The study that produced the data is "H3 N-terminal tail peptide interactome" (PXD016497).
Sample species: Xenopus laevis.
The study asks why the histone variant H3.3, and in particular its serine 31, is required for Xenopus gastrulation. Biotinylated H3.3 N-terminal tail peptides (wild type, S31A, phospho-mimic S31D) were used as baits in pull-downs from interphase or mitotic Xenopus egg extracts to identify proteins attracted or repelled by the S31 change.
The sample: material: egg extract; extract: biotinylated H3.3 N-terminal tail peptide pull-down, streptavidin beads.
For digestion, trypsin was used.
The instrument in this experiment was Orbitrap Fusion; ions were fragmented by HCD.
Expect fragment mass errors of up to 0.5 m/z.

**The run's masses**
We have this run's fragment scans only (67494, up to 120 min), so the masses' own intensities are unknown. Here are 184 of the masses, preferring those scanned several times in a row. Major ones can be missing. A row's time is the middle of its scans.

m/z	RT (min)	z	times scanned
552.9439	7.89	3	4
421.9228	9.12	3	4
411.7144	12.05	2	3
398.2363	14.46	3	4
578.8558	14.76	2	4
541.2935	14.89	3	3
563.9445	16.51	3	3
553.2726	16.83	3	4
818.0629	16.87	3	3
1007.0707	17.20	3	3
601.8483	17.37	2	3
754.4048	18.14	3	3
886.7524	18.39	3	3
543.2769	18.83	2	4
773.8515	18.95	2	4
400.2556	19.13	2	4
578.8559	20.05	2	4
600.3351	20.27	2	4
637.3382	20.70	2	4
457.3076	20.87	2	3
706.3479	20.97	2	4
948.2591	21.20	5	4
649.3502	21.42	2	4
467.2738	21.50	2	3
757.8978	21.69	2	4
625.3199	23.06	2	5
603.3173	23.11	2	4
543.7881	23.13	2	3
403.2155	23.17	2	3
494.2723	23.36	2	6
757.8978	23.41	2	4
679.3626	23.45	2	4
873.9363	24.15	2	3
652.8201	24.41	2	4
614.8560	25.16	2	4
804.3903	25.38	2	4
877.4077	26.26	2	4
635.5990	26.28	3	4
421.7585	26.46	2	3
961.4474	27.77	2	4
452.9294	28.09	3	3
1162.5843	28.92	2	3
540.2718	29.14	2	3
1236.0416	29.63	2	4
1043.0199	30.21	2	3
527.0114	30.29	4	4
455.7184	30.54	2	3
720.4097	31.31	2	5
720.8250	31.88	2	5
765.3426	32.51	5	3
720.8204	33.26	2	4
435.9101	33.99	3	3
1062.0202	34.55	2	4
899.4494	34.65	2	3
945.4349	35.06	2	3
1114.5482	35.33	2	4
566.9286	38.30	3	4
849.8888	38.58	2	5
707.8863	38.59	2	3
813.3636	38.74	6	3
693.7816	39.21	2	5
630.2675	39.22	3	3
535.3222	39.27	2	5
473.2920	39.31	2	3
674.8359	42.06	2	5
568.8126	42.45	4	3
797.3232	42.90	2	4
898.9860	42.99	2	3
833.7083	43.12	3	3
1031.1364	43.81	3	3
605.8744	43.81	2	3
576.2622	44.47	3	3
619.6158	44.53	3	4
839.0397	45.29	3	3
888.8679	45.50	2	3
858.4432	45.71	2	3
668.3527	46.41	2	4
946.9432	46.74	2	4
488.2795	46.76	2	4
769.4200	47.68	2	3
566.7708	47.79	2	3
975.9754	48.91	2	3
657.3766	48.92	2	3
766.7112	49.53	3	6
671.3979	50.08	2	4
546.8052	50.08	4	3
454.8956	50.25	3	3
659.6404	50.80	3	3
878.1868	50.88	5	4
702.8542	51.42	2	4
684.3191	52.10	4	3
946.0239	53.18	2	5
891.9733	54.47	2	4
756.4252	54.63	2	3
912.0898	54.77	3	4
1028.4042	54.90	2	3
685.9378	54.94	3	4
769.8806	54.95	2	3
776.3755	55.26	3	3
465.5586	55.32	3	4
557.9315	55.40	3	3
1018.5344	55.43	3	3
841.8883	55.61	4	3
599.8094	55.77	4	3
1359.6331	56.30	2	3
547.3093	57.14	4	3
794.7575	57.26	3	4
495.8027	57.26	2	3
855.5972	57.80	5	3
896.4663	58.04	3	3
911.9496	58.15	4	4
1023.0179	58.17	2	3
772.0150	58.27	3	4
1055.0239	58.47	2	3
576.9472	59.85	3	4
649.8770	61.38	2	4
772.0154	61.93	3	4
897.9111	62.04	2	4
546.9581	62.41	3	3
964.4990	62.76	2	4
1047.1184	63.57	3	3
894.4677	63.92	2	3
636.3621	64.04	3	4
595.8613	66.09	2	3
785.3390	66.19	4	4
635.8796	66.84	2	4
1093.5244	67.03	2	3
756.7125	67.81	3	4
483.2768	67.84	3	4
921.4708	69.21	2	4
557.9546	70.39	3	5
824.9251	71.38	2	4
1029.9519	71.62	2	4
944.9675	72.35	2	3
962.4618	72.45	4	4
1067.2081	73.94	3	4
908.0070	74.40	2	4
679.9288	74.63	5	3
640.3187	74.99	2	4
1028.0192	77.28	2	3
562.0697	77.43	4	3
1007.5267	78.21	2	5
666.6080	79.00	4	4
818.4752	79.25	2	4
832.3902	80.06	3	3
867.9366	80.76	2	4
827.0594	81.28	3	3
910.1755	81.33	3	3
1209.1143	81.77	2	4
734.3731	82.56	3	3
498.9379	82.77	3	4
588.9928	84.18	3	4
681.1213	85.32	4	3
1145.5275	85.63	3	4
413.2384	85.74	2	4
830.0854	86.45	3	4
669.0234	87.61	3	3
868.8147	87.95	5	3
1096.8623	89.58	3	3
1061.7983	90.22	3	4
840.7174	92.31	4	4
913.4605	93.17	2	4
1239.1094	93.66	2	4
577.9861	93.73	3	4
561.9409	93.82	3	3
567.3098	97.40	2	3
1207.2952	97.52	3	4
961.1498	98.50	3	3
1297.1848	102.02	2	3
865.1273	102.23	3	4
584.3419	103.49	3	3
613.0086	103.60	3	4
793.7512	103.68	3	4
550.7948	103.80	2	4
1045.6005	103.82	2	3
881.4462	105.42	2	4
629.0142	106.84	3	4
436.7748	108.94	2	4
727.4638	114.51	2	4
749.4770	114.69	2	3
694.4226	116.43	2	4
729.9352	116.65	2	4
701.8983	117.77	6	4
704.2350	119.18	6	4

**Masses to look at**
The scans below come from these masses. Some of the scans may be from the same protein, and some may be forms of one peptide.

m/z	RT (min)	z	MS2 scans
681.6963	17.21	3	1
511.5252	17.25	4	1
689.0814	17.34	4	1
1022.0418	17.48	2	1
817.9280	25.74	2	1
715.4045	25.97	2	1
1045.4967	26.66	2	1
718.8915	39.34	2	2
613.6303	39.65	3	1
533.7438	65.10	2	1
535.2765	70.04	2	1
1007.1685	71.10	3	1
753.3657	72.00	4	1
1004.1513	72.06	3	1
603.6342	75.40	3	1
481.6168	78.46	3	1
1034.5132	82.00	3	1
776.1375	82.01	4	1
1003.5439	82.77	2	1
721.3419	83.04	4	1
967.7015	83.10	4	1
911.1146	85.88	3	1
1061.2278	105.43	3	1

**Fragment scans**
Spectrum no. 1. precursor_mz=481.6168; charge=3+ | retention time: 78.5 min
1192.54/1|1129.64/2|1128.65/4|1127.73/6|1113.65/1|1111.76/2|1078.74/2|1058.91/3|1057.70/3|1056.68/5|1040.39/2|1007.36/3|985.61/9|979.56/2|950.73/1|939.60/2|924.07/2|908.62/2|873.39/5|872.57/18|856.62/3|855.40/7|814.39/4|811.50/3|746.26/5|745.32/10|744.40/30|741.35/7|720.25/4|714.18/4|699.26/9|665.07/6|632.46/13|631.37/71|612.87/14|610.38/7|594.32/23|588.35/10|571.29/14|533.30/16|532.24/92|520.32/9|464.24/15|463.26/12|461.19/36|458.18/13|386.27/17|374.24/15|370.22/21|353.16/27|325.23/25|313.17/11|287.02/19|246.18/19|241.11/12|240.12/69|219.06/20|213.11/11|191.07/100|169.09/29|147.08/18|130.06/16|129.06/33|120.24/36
Fragment assignments: {"Imm-F": 120.24, "y1-H2O": 129.06, "y1": 147.08, "a2": 191.07, "b2": 219.06, "y2": 246.18, "y4": 374.24, "b5": 458.18, "y5": 461.19, "y6": 532.24, "y6 isotope": 533.30, "b6": 571.29, "y13^2+": 612.87, "y7": 631.37, "y7 isotope": 632.46, "b7": 699.26, "y8": 744.40, "y8 isotope": 745.32, "y9-NH3": 855.40, "y9": 872.57, "y9 isotope": 873.39, "y10": 985.61, "y11": 1056.68, "y11 isotope": 1057.70, "y12": 1127.73, "y12 isotope": 1128.65}
Hits:
1. AFPAALQLVASGAVK	0.99

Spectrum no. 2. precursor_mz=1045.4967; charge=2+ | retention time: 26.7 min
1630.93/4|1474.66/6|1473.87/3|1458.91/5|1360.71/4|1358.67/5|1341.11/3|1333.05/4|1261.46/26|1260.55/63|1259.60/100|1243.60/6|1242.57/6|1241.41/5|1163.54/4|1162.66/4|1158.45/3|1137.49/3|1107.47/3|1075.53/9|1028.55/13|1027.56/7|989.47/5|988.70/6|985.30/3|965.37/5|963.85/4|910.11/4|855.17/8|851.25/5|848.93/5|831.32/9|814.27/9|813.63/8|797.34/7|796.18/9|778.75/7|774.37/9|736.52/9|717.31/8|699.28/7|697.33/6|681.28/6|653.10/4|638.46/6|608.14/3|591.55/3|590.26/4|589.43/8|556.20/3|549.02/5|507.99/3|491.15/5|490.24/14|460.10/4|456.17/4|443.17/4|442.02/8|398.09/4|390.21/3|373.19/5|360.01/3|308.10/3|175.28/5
Fragment assignments: {"b4": 373.19, "b5-H2O": 442.02, "b5": 460.10, "y4": 490.24, "y4 isotope": 491.15, "y5": 589.43, "y6-H2O": 699.28, "y6": 717.31, "y7": 774.37, "b9-NH3": 814.27, "b9": 831.32, "y10": 1075.53, "y11": 1162.66, "y11 isotope": 1163.54, "y12-NH3": 1242.57, "y12": 1259.60, "y12 isotope": 1260.55, "y13": 1358.67, "y16": 1630.93}
Hits:
1. GSNNSGTNVPSSTLGQVSNNR	0.99

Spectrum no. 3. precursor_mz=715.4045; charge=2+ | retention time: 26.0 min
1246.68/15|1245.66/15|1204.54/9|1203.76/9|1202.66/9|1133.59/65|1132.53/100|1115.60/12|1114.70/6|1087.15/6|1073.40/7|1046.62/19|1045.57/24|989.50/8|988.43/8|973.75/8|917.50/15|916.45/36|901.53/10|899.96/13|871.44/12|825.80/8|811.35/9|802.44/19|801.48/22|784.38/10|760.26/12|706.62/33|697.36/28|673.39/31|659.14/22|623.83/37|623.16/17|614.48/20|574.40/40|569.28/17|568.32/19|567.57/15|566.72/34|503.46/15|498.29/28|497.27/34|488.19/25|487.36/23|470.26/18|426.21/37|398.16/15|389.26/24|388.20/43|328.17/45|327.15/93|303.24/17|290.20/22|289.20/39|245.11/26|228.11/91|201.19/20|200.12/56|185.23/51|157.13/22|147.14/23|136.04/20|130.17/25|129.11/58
Fragment assignments: {"y1-H2O": 129.11, "y1": 147.14, "a2": 157.13, "b2": 185.23, "y2": 303.24, "y10^2+": 566.72, "y5": 574.40, "y11-H2O^2+": 614.48, "y11^2+": 623.83, "y12^2+": 659.14, "y6": 673.39, "parent-H2O^2+": 706.62, "y7": 801.48, "y8": 916.45, "y8 isotope": 917.50, "y9": 1045.57, "y9 isotope": 1046.62, "y10-H2O": 1114.70, "y10-NH3": 1115.60, "y10": 1132.53, "y10 isotope": 1133.59, "y11": 1245.66}
Hits:
1. LAISEDQVATVRK	0.99

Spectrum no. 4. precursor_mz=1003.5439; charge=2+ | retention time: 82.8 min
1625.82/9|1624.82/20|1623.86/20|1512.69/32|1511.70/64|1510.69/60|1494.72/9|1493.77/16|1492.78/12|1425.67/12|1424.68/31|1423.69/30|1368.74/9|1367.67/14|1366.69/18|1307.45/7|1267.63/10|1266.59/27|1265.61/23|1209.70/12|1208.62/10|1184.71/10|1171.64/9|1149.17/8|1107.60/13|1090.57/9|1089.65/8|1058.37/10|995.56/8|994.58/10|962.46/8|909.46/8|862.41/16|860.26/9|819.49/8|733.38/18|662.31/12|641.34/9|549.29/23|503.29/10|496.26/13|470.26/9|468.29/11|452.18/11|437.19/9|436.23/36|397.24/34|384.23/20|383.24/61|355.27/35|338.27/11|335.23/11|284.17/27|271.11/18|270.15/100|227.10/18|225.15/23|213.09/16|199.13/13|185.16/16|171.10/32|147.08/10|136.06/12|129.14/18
Fragment assignments: {"y1-H2O": 129.14, "y1": 147.08, "b2": 171.10, "b3": 270.15, "y3": 335.23, "a4": 355.27, "b4": 383.24, "b4 isotope": 384.23, "y4": 436.23, "y4 isotope": 437.19, "a5": 468.29, "b5": 496.26, "y5": 549.29, "y6": 662.31, "y7": 733.38, "y8": 862.41, "y18-H2O^2+": 909.46, "parent-H2O^2+": 994.58, "y10-NH3": 1090.57, "y10": 1107.60, "y11": 1208.62, "y12": 1265.61, "y13": 1366.69, "y13 isotope": 1367.67, "y14": 1423.69, "y14 isotope": 1424.68, "y15-H2O": 1492.78, "y15-NH3": 1493.77, "y15-NH3 isotope": 1494.72, "y15": 1510.69, "y15 isotope": 1511.70, "y16": 1623.86, "y16 isotope": 1624.82}
Hits:
1. VAVLISGTGTNMEALITSTK	0.99

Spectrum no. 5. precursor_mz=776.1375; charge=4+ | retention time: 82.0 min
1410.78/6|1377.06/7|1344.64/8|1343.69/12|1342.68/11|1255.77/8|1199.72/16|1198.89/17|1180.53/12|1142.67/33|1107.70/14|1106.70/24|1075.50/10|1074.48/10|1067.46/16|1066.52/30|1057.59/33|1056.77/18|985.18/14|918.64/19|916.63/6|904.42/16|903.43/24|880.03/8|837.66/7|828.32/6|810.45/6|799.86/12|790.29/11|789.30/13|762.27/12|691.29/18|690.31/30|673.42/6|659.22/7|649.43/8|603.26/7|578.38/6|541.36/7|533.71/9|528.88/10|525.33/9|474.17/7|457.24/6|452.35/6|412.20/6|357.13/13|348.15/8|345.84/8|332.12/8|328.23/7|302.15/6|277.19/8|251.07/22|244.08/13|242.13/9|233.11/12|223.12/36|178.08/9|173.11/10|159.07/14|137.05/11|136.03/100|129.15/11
Fragment assignments: {"y1-H2O": 129.15, "Imm-Y": 136.03, "a2": 223.12, "b2-H2O": 233.11, "b2": 251.07, "y5^2+": 302.15, "b3-H2O": 332.12, "y6^2+": 345.84, "y8^2+": 452.35, "y4-NH3": 457.24, "y4": 474.17, "y9^2+": 533.71, "y5": 603.26, "y6": 690.31, "y7": 789.30, "y8": 903.43, "y8 isotope": 904.42, "y15^2+": 916.63, "y16^2+": 985.18, "y9": 1066.52, "y9 isotope": 1067.46, "y19^2+": 1106.70, "y21^2+": 1198.89, "y11": 1342.68}
Hits:
1. YSVDGALLAVGSHDNFIYLYNVSENGRK	0.99

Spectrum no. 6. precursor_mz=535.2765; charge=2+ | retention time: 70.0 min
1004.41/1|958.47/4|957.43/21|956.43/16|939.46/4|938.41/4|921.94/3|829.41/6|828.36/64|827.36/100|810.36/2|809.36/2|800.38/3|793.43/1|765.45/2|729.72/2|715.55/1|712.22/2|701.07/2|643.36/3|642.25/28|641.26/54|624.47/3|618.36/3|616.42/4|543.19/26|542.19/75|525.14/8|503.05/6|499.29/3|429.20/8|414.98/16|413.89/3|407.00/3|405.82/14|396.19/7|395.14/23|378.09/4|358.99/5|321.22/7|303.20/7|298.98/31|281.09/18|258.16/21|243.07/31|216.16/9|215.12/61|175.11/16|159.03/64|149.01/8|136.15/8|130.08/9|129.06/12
Fragment assignments: {"Imm-Y": 136.15, "Imm-W": 159.03, "y1": 175.11, "a2": 215.12, "b2": 243.07, "y3-NH3": 378.09, "y3": 395.14, "y3 isotope": 396.19, "b3": 429.20, "y4-NH3": 525.14, "y4": 542.19, "y4 isotope": 543.19, "y5": 641.26, "y5 isotope": 642.25, "y6-H2O": 809.36, "y6-NH3": 810.36, "y6": 827.36, "y6 isotope": 828.36, "y7-H2O": 938.41, "y7-NH3": 939.46, "y7": 956.43}
Hits:
1. LEWVFGYR	0.99

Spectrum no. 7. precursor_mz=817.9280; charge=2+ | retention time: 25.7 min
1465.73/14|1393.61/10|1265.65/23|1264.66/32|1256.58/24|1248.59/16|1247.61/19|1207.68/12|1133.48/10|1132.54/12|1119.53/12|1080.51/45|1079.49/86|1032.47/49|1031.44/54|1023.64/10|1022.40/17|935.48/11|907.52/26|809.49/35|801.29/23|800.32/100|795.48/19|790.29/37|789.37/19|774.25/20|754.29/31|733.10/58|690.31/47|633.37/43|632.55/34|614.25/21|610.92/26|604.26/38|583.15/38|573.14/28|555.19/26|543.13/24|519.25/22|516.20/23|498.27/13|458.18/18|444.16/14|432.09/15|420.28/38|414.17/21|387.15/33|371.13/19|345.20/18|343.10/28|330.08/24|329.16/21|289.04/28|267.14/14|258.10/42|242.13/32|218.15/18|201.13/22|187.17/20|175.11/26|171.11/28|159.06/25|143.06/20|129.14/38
Fragment assignments: {"a2": 143.06, "b2": 171.11, "y1": 175.11, "b3": 242.13, "a4": 343.10, "y3-H2O": 345.20, "b4": 371.13, "y4": 420.28, "y5": 519.25, "y11^2+": 604.26, "y6 or y12^2+": 632.55, "y14^2+": 733.10, "y8": 907.52, "y9": 1022.40, "y10": 1079.49, "y10 isotope": 1080.51, "y11": 1207.68, "y12-NH3": 1247.61, "y12-NH3 isotope": 1248.59, "y12": 1264.66, "y12 isotope": 1265.65, "y13": 1393.61}
Hits:
1. AVAEGKGDQFLVGTSR	0.99

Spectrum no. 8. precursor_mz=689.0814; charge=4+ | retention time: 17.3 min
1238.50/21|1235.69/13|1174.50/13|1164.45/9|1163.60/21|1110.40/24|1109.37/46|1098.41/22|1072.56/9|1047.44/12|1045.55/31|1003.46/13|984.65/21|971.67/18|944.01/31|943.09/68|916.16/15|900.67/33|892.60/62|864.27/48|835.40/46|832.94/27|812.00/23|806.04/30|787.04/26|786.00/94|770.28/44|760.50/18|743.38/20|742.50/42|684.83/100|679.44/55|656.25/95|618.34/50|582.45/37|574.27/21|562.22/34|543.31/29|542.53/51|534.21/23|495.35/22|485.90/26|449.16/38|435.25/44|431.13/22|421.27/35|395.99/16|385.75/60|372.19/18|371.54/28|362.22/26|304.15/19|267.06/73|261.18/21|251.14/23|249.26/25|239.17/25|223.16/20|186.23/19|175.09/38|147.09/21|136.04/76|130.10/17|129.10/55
Fragment assignments: {"y1-H2O": 129.10, "Imm-Y": 136.04, "y1": 147.09, "a2": 223.16, "b2": 251.14, "y3": 261.18, "b3-H2O": 304.15, "y4": 362.22, "b7^2+": 385.75, "y5-H2O or a4": 431.13, "b8^2+ or y9^2+": 435.25, "y5": 449.16, "b9^2+": 485.90, "y14^3+": 495.35, "y6": 562.22, "y12^2+": 618.34, "parent-H2O^4+": 684.83, "y14^2+": 742.50, "b7": 770.28, "y15^2+": 786.00, "y16^2+": 835.40, "y25^3+": 864.27, "y17^2+": 892.60, "y18^2+ or b17^2+": 943.09, "b18^2+": 971.67, "y10": 984.65, "y11": 1098.41, "y12": 1235.69}
Hits:
1. YSAHSSHVTNVSFTHNDGHLISTGGK	0.99

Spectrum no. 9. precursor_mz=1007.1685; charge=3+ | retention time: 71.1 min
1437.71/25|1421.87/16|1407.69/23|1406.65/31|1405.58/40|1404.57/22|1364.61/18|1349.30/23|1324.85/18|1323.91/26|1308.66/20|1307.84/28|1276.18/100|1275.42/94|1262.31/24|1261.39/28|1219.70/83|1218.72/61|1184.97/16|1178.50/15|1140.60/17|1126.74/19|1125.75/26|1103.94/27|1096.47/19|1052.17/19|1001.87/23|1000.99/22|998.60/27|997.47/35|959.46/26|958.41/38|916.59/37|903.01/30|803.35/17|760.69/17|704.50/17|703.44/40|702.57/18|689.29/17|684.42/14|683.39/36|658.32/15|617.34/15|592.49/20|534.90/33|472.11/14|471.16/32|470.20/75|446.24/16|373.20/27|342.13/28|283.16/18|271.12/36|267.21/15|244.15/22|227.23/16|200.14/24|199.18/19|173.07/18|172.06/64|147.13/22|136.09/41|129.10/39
Fragment assignments: {"y1-H2O": 129.10, "Imm-Y": 136.09, "y1": 147.13, "a3": 283.16, "y3": 373.20, "y4": 470.20, "y4 isotope": 471.16, "y9^2+": 534.90, "y10^2+": 592.49, "b12^2+": 658.32, "b7": 803.35, "b8": 916.59, "b25^3+": 958.41, "parent-H2O^3+": 1000.99, "y18^2+": 1052.17, "b19^2+": 1103.94, "b21^2+": 1218.72, "b22^2+": 1275.42, "b23^2+": 1323.91}
Hits:
1. GRPITMFIPSDVENYDDVRTELPPEK as its M+1 isotope	0.90

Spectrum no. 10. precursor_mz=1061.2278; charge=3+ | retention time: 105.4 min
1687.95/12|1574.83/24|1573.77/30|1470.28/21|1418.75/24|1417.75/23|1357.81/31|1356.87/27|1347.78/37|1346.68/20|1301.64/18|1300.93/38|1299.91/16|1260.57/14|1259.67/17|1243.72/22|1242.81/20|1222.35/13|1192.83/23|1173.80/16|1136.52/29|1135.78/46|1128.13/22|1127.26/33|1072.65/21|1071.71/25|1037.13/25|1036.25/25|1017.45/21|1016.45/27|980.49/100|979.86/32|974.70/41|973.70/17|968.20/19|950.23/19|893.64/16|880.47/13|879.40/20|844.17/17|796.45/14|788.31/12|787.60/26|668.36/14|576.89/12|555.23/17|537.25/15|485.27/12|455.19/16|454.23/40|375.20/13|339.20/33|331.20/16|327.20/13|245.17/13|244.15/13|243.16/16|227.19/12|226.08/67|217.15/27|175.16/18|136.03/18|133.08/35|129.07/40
Fragment assignments: {"y1": 175.16, "a2": 217.15, "a5": 555.23, "y16^2+": 787.60, "y17^2+": 844.17, "y8": 879.40, "y8 isotope": 880.47, "y18^2+": 893.64, "y19^2+": 950.23, "y29^3+": 979.86, "y9": 1016.45, "y9 isotope": 1017.45, "y21^2+": 1036.25, "y22^2+": 1071.71, "y23^2+": 1135.78, "y25^2+": 1242.81, "b25-H2O^2+": 1243.72, "y12": 1259.67, "y12 isotope": 1260.57, "y13": 1346.68, "y27-H2O^2+": 1347.78, "y27^2+": 1356.87, "y14": 1417.75, "y14 isotope": 1418.75, "y16": 1573.77, "y16 isotope": 1574.83}
Hits:
1. MLPQLDTIQAGDLVIGVASSGVHSNGFSLVR	0.99

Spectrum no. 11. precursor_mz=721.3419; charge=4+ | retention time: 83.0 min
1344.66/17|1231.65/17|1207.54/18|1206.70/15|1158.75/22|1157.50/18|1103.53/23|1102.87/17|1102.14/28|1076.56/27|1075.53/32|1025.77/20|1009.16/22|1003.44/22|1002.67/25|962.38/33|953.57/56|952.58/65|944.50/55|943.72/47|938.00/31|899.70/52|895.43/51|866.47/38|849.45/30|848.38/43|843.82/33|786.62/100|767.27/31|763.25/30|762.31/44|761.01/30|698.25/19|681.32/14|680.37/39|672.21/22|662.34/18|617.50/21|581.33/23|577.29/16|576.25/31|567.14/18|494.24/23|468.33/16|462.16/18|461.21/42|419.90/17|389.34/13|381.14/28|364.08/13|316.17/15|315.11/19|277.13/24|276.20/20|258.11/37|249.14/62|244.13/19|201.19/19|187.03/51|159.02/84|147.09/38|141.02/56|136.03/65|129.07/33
Fragment assignments: {"y1-H2O": 129.07, "y1": 147.09, "Imm-W": 159.02, "b2": 187.03, "y3": 461.21, "y3 isotope": 462.16, "b6": 567.14, "y4": 576.25, "b7-H2O": 662.34, "b7": 680.37, "b7 isotope": 681.32, "y5": 762.31, "b8": 767.27, "b9-H2O": 848.38, "b9": 866.47, "y23^3+": 899.70, "y24^3+": 938.00, "y15^2+": 952.58, "y7": 962.38, "b19-H2O^2+": 1002.67, "y16^2+": 1009.16, "y8": 1075.53, "y18^2+": 1102.14, "y19^2+": 1158.75, "y9": 1206.70}
Hits:
1. ADSGVHLSVIDDSNEHMLTVWDWQK	0.99

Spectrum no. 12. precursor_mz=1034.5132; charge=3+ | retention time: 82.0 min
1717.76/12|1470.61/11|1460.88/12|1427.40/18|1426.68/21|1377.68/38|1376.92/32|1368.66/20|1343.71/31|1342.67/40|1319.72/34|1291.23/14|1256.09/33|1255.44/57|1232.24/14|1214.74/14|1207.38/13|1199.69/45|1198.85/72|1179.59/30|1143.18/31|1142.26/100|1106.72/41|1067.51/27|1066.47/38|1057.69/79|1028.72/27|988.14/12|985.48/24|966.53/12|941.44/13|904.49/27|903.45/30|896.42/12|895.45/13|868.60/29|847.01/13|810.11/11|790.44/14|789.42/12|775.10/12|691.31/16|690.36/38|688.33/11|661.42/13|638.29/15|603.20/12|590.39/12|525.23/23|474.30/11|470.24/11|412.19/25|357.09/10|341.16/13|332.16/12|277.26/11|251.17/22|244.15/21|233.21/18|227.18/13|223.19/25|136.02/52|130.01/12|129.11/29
Same neutral mass as scan 5, in a different charge state and at about the same time. The peaks in common include that scan's y6, y7, y8, y9, y11, y16^2+, y19^2+ and y21^2+.
Fragment assignments: {"y1-H2O": 129.11, "Imm-Y": 136.02, "a2": 223.19, "b4^2+ or b2-H2O": 233.21, "b2": 251.17, "b3-H2O": 332.16, "y4": 474.30, "y10^2+": 590.39, "y5": 603.20, "b7-H2O": 688.33, "y6": 690.36, "y6 isotope": 691.31, "y7": 789.42, "y8": 903.45, "y16^2+": 985.48, "y9": 1066.47, "y9 isotope": 1067.51, "y19^2+": 1106.72, "y20^2+": 1142.26, "y10": 1179.59, "y21^2+": 1198.85, "y22^2+": 1255.44, "y11": 1342.67, "y11 isotope": 1343.71, "y25^2+": 1376.92, "y26^2+": 1426.68, "y27-H2O^2+": 1460.88}
Hits:
1. YSVDGALLAVGSHDNFIYLYNVSENGRK	0.99

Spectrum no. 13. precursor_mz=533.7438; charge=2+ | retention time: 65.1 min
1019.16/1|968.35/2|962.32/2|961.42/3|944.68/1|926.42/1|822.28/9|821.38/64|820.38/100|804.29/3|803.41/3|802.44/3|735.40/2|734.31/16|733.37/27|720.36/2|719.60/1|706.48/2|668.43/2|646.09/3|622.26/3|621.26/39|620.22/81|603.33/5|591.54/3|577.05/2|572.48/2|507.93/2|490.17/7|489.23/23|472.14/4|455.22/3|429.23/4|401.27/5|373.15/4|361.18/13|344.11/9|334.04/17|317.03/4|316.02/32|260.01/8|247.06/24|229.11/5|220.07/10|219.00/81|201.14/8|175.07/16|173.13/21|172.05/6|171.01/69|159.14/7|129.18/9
Fragment assignments: {"Imm-W": 159.14, "y1": 175.07, "a2": 219.00, "b2-H2O": 229.11, "b2": 247.06, "b3-H2O": 316.02, "b3": 334.04, "y2-NH3": 344.11, "y2": 361.18, "b4-H2O": 429.23, "y3-NH3": 472.14, "y3": 489.23, "y3 isotope": 490.17, "y4-NH3": 603.33, "y4": 620.22, "y4 isotope": 621.26, "y5": 733.37, "y5 isotope": 734.31, "y6-H2O": 802.44, "y6": 820.38, "y6 isotope": 821.38}
Hits:
1. DMSIMQWR	0.99

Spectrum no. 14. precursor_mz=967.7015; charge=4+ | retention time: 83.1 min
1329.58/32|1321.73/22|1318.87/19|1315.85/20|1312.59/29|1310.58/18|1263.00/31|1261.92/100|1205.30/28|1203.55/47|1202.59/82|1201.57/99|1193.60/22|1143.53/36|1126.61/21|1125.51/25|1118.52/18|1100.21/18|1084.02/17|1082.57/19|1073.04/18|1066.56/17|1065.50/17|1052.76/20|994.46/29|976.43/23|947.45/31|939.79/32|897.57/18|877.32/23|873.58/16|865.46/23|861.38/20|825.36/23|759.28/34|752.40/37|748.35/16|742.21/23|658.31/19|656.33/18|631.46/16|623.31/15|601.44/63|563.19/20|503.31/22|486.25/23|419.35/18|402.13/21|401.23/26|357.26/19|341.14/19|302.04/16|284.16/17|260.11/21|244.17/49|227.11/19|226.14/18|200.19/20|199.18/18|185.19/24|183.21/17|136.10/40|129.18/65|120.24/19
Fragment assignments: {"y1-H2O": 129.18, "b3-H2O": 284.16, "b3": 302.04, "b4": 401.23, "y4": 419.35, "y11^2+": 601.44, "b6": 658.31, "y7": 748.35, "b7": 759.28, "y8": 861.38, "y9": 976.43, "y20^2+": 1100.21, "b11-H2O": 1125.51, "b11-H2O isotope": 1126.61, "b11": 1143.53, "y11": 1201.57, "y11 isotope": 1202.59, "y23^2+": 1261.92, "y12-NH3": 1312.59, "y12": 1329.58}
Hits:
1. ATEVEQTPAESMAPPEDALELEAQQPQDLDDVQSGK as its M+1 isotope	0.90

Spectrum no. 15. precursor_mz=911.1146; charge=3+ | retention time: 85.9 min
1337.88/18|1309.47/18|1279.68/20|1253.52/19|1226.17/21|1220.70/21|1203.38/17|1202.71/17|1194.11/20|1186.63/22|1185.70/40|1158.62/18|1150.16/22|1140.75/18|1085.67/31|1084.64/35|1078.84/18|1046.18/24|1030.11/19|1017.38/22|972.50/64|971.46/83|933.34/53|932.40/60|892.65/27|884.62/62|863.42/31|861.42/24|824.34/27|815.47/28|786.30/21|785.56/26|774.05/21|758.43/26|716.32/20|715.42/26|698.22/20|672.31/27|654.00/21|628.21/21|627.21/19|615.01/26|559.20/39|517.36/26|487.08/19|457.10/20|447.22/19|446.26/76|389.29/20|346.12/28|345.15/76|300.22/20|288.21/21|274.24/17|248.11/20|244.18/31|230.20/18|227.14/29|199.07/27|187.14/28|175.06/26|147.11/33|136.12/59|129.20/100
Fragment assignments: {"y1": 147.11, "b2": 175.06, "y2-H2O": 230.20, "y2": 248.11, "b3": 288.21, "y3": 345.15, "y4": 446.26, "y4 isotope": 447.22, "y5": 559.20, "y6": 672.31, "b16^2+": 774.05, "y7": 785.56, "b17-H2O^2+ or y24^3+": 815.47, "b17^2+": 824.34, "b8": 861.42, "b9": 932.40, "y9": 971.46, "y9 isotope": 972.50, "y10": 1084.64, "y11": 1185.70, "y11 isotope": 1186.63, "b24^2+": 1194.11}
Hits:
1. SSLDFSHSAPGGCGDQTLGELLLTPTK	0.99

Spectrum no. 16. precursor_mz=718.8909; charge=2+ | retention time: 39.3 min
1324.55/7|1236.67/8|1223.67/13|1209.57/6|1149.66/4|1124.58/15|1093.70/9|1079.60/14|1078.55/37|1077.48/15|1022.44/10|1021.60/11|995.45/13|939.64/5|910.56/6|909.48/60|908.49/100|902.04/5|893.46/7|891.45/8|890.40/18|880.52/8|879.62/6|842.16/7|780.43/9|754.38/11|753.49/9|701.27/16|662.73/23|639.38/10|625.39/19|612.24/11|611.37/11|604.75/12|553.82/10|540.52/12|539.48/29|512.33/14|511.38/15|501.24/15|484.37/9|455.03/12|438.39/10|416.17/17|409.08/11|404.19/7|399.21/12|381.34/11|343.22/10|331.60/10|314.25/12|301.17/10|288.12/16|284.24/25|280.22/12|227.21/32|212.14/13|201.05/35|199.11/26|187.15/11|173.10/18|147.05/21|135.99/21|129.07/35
Fragment assignments: {"y1-H2O": 129.07, "y1": 147.05, "a2": 173.10, "b2": 201.05, "y2": 284.24, "b3": 288.12, "y3": 399.21, "b5": 416.17, "y8^2+": 455.03, "a6": 501.24, "y9^2+ or b6-H2O": 511.38, "y5": 611.37, "y8": 908.49, "y8 isotope": 909.48, "y9": 1021.60, "y10": 1078.55, "y10 isotope": 1079.60, "y11": 1149.66, "y12": 1236.67}
Hits:
1. AESAGIPTVVLDHK	0.99

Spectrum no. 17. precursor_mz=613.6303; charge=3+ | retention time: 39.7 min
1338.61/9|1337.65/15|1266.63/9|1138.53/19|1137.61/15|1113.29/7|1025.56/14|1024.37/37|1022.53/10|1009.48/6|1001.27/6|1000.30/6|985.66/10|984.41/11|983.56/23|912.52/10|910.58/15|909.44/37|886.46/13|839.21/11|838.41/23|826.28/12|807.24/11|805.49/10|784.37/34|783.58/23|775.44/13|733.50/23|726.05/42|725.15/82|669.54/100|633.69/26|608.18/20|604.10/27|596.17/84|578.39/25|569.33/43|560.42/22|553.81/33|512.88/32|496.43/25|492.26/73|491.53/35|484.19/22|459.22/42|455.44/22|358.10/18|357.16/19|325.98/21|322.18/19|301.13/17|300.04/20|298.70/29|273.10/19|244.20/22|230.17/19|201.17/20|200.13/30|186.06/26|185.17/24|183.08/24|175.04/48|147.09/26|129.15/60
Fragment assignments: {"y1": 175.04, "y3^2+": 230.17, "b3": 273.10, "y4^2+": 298.70, "y2": 322.18, "y7^2+": 455.44, "y3": 459.22, "b5-H2O": 484.19, "b10-H2O^2+": 492.26, "y8^2+": 512.88, "y9^2+": 569.33, "y4": 596.17, "y10^2+": 633.69, "y11^2+": 669.54, "y5": 725.15, "y5 isotope": 726.05, "y12^2+": 733.50, "y13^2+": 784.37, "y6": 838.41, "y7": 909.44, "y7 isotope": 910.58, "b10": 1001.27, "y8": 1024.37, "y8 isotope": 1025.56, "y9": 1137.61, "y10": 1266.63, "y11": 1337.65, "y11 isotope": 1338.61}
Hits:
1. SGQTQAELDALEHHFR	0.99

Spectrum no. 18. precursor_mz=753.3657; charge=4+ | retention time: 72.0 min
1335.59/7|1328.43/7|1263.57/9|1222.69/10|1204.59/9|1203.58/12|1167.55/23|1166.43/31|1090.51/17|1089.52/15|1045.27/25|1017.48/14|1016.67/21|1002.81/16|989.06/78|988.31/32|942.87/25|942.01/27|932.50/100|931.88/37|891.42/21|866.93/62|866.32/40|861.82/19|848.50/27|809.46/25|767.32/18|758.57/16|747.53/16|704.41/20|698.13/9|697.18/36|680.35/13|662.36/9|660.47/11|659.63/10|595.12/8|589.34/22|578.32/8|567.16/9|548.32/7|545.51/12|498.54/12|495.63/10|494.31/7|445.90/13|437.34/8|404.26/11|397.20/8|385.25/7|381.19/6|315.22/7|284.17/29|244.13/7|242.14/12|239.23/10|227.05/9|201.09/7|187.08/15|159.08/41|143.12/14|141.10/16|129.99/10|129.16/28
Against scan 11, the neutral mass is about 128.10 Da heavier. The peaks in common include that scan's b2, b6, b7, b8 and b9. Shifted by that mass, divided by the ion's charge: scan 11's y3 to 589.34 (y4 here), y4 to 704.41 (y5 here), y7 to 1090.51 (y8 here), y8 to 1203.58 (y9 here), y15^2+ to 1016.67 (y16^2+ here).
Fragment assignments: {"Imm-W": 159.08, "b2": 187.08, "b6^2+": 284.17, "y3-H2O": 385.25, "y6^2+": 445.90, "b6": 567.16, "y4": 589.34, "b7-H2O": 662.36, "b7": 680.35, "b14-H2O^2+ or b14-NH3^2+": 697.18, "y5": 704.41, "b8": 767.32, "b9": 866.32, "y16^2+": 1016.67, "y8": 1090.51, "y19^2+": 1166.43, "y9": 1203.58, "y9 isotope": 1204.59, "y20^2+": 1222.69}
Hits:
1. ADSGVHLSVIDDSNEHMLTVWDWQKK	0.90

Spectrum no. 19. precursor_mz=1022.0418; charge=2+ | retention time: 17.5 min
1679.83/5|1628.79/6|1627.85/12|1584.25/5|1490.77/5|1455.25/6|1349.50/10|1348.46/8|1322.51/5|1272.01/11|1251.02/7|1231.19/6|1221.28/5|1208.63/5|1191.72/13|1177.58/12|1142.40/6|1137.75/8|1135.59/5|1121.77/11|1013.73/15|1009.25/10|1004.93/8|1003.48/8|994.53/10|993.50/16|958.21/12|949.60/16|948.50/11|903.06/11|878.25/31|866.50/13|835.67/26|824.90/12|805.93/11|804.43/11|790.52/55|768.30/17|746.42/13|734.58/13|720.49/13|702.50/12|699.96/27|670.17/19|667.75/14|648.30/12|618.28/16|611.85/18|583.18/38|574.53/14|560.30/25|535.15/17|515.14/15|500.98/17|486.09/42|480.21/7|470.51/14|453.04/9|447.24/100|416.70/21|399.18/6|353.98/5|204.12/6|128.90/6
Fragment assignments: {"b4-NH3": 399.18, "b5-H2O or y4-NH3": 535.15, "y6-H2O": 720.49, "a7": 768.30, "y15^2+": 878.25, "b10": 1121.77, "b11-NH3": 1191.72, "b11": 1208.63, "y13": 1490.77, "y14": 1627.85, "y14 isotope": 1628.79}
Hits:
1. ATDKHKDIVISPEGEYIK	0.90

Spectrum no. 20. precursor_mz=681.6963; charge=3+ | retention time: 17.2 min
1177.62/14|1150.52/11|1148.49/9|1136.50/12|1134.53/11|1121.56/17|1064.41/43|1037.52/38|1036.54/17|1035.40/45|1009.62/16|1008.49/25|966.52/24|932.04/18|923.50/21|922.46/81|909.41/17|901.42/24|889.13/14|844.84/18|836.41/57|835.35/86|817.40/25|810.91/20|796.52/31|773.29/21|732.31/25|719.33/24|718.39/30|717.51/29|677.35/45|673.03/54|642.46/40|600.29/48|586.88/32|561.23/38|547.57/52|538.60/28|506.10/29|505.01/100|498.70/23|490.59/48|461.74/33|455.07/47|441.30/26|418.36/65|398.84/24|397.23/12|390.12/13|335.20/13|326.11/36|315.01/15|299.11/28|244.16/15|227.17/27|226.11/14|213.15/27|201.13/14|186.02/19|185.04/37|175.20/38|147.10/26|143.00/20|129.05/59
Fragment assignments: {"y1-H2O": 129.05, "y1": 147.10, "b7^2+": 398.84, "y7^2+": 418.36, "b8^2+": 455.07, "y8^2+": 461.74, "b9^2+": 505.01, "b10^2+": 561.23, "b7": 796.52, "b15^2+": 810.91, "y7-H2O": 817.40, "y7": 835.35, "y7 isotope": 836.41, "b8": 909.41, "y8": 922.46, "y8 isotope": 923.50, "b9": 1008.49, "b9 isotope": 1009.62, "y9": 1035.40, "y9 isotope": 1036.54, "b10": 1121.56, "y10": 1134.53}
Hits:
1. ATDKHKDIVISPEGEYIK	0.90

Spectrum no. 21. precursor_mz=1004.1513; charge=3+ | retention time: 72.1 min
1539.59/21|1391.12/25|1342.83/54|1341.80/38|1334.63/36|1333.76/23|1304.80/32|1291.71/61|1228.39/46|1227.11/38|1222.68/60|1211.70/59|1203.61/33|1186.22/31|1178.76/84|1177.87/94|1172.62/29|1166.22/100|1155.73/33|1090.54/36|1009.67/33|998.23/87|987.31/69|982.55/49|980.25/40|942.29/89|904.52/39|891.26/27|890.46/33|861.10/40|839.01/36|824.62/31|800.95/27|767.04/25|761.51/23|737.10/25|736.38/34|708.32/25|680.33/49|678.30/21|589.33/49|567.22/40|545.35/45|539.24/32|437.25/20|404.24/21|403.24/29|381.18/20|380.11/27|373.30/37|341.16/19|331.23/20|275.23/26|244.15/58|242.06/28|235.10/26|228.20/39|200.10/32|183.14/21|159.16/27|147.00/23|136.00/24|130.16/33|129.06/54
Same neutral mass as scan 18, in a different charge state and at about the same time. Shared peaks include that scan's b6, b7, y4, y8, y9, y19^2+ and y20^2+.
Fragment assignments: {"y1-H2O": 129.06, "y1": 147.00, "Imm-W": 159.16, "y2": 275.23, "b4": 331.23, "b7^2+": 341.16, "y3": 403.24, "b6": 567.22, "y4": 589.33, "y16^3+": 678.30, "b7": 680.33, "y11^2+": 736.38, "b15-H2O^2+": 761.51, "y12^2+": 800.95, "b16^2+": 839.01, "y21^3+": 861.10, "y6": 890.46, "b17^2+": 904.52, "y24^3+": 942.29, "parent-H2O^3+": 998.23, "y8": 1090.54, "y19^2+": 1166.22, "y9": 1203.61, "b22^2+": 1211.70, "y20^2+": 1222.68, "b23^2+": 1304.80, "y10": 1334.63, "b15": 1539.59}
Hits:
1. ADSGVHLSVIDDSNEHMLTVWDWQKK	0.98

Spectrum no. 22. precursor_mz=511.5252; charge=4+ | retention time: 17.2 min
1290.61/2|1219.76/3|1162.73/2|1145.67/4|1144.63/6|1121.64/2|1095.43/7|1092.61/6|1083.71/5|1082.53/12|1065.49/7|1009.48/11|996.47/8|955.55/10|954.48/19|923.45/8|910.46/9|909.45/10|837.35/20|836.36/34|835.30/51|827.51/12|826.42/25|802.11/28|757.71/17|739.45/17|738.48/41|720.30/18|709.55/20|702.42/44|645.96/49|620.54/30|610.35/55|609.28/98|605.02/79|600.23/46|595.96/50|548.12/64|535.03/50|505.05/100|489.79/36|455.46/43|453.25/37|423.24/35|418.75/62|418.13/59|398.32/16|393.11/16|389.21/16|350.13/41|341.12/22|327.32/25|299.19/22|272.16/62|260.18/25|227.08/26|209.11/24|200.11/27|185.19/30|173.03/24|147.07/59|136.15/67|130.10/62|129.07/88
Same neutral mass as scan 20, at another charge and at about the same time. Shared peaks include that scan's b8, b8^2+, b9^2+, b10, y1 and y7.
Fragment assignments: {"y1-H2O": 129.07, "Imm-Y": 136.15, "y1": 147.07, "b2": 173.03, "b4^2+": 209.11, "y2": 260.18, "b6^2+": 341.12, "y3": 423.24, "b8^2+": 455.46, "b9^2+": 505.05, "b11^2+": 605.02, "y5": 609.28, "y6-H2O": 720.30, "y6": 738.48, "y6 isotope": 739.45, "b15-H2O^2+": 802.11, "y7": 835.30, "y7 isotope": 836.36, "b8": 909.45, "b10": 1121.64}
Hits:
1. ATDKHKDIVISPEGEYIK	0.99

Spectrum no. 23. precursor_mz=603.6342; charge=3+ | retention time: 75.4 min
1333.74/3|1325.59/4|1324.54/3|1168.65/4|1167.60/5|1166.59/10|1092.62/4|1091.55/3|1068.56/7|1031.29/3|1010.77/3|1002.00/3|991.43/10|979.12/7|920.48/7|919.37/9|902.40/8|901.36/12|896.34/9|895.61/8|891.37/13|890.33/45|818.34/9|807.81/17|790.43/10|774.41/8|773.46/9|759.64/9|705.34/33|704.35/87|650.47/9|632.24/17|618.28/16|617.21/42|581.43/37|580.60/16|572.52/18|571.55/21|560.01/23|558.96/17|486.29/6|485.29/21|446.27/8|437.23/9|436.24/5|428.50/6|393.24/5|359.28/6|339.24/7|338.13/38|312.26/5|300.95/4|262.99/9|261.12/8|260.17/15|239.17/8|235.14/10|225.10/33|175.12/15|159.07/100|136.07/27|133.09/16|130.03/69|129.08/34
Fragment assignments: {"Imm-W": 159.07, "y1": 175.12, "b2": 225.10, "b3": 338.13, "y3": 359.28, "y4": 446.27, "b4": 485.29, "b4 isotope": 486.29, "y6": 617.21, "y6 isotope": 618.28, "b5": 632.24, "y7": 704.35, "y7 isotope": 705.34, "b13-H2O^2+": 773.46, "a6": 790.43, "b6": 818.34, "y8": 890.33, "y8 isotope": 891.37, "b7-H2O": 901.36, "b7-H2O isotope": 902.40, "b7": 919.37, "b7 isotope": 920.48, "y9": 991.43, "y11": 1324.54}
Hits:
1. SHIFFWTWSGNSLAR	0.99

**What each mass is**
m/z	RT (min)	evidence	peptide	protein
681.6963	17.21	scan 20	ATDKHKDIVISPEGEYIK	eml4
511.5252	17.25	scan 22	ATDKHKDIVISPEGEYIK	eml4
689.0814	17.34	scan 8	YSAHSSHVTNVSFTHNDGHLISTGGK	eml4
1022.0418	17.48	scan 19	ATDKHKDIVISPEGEYIK	eml4
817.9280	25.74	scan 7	AVAEGKGDQFLVGTSR	eml4
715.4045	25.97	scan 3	LAISEDQVATVRK	eml4
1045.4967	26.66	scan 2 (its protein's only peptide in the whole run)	GSNNSGTNVPSSTLGQVSNNR	TNRC6 PABC binding domain-containing protein (A0A974C0G8) (rests on one peptide)
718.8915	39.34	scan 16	AESAGIPTVVLDHK	gart.L
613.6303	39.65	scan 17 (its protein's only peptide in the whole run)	SGQTQAELDALEHHFR	Hyaluronan/mRNA-binding protein domain-containing protein (A0A974D466) (rests on one peptide)
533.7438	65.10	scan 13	DMSIMQWR	eml4
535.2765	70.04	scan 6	LEWVFGYR	eml4
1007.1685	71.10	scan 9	GRPITMFIPSDVENYDDVRTELPPEK as its M+1 isotope	eml4
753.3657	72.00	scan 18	ADSGVHLSVIDDSNEHMLTVWDWQKK	eml4
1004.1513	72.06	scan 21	ADSGVHLSVIDDSNEHMLTVWDWQKK	eml4
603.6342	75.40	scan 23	SHIFFWTWSGNSLAR	eml4
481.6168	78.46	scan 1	AFPAALQLVASGAVK	gart.L
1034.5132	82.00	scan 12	YSVDGALLAVGSHDNFIYLYNVSENGRK	eml4
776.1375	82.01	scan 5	YSVDGALLAVGSHDNFIYLYNVSENGRK	eml4
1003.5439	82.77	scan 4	VAVLISGTGTNMEALITSTK	gart.L
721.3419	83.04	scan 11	ADSGVHLSVIDDSNEHMLTVWDWQK	eml4
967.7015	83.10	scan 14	ATEVEQTPAESMAPPEDALELEAQQPQDLDDVQSGK as its M+1 isotope	eml4
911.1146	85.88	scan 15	SSLDFSHSAPGGCGDQTLGELLLTPTK	gart.L
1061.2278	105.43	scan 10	MLPQLDTIQAGDLVIGVASSGVHSNGFSLVR	gart.L

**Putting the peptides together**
- Scans 1, 4, 10, 15 and 16: 5 peptides of Trifunctional purine biosynthetic protein adenosine-3 (gart.L, A0A1L8HCS3). These scans cover residues 598-628, 634-660, 811-830, 854-867 and 984-998 of its 1013 residues.
- Scans 3, 5, 6, 7, 8, 9, 11, 12, 13, 14, 18, 19, 20, 21, 22 and 23: 12 peptides of Echinoderm microtubule-associated protein-like 4 (eml4, Q2TAF3). These scans cover residues 52-64, 151-168, 173-198, 201-208, 314-339, 371-385, 499-514, 625-652, 772-805 and 850-885 of its 927 residues.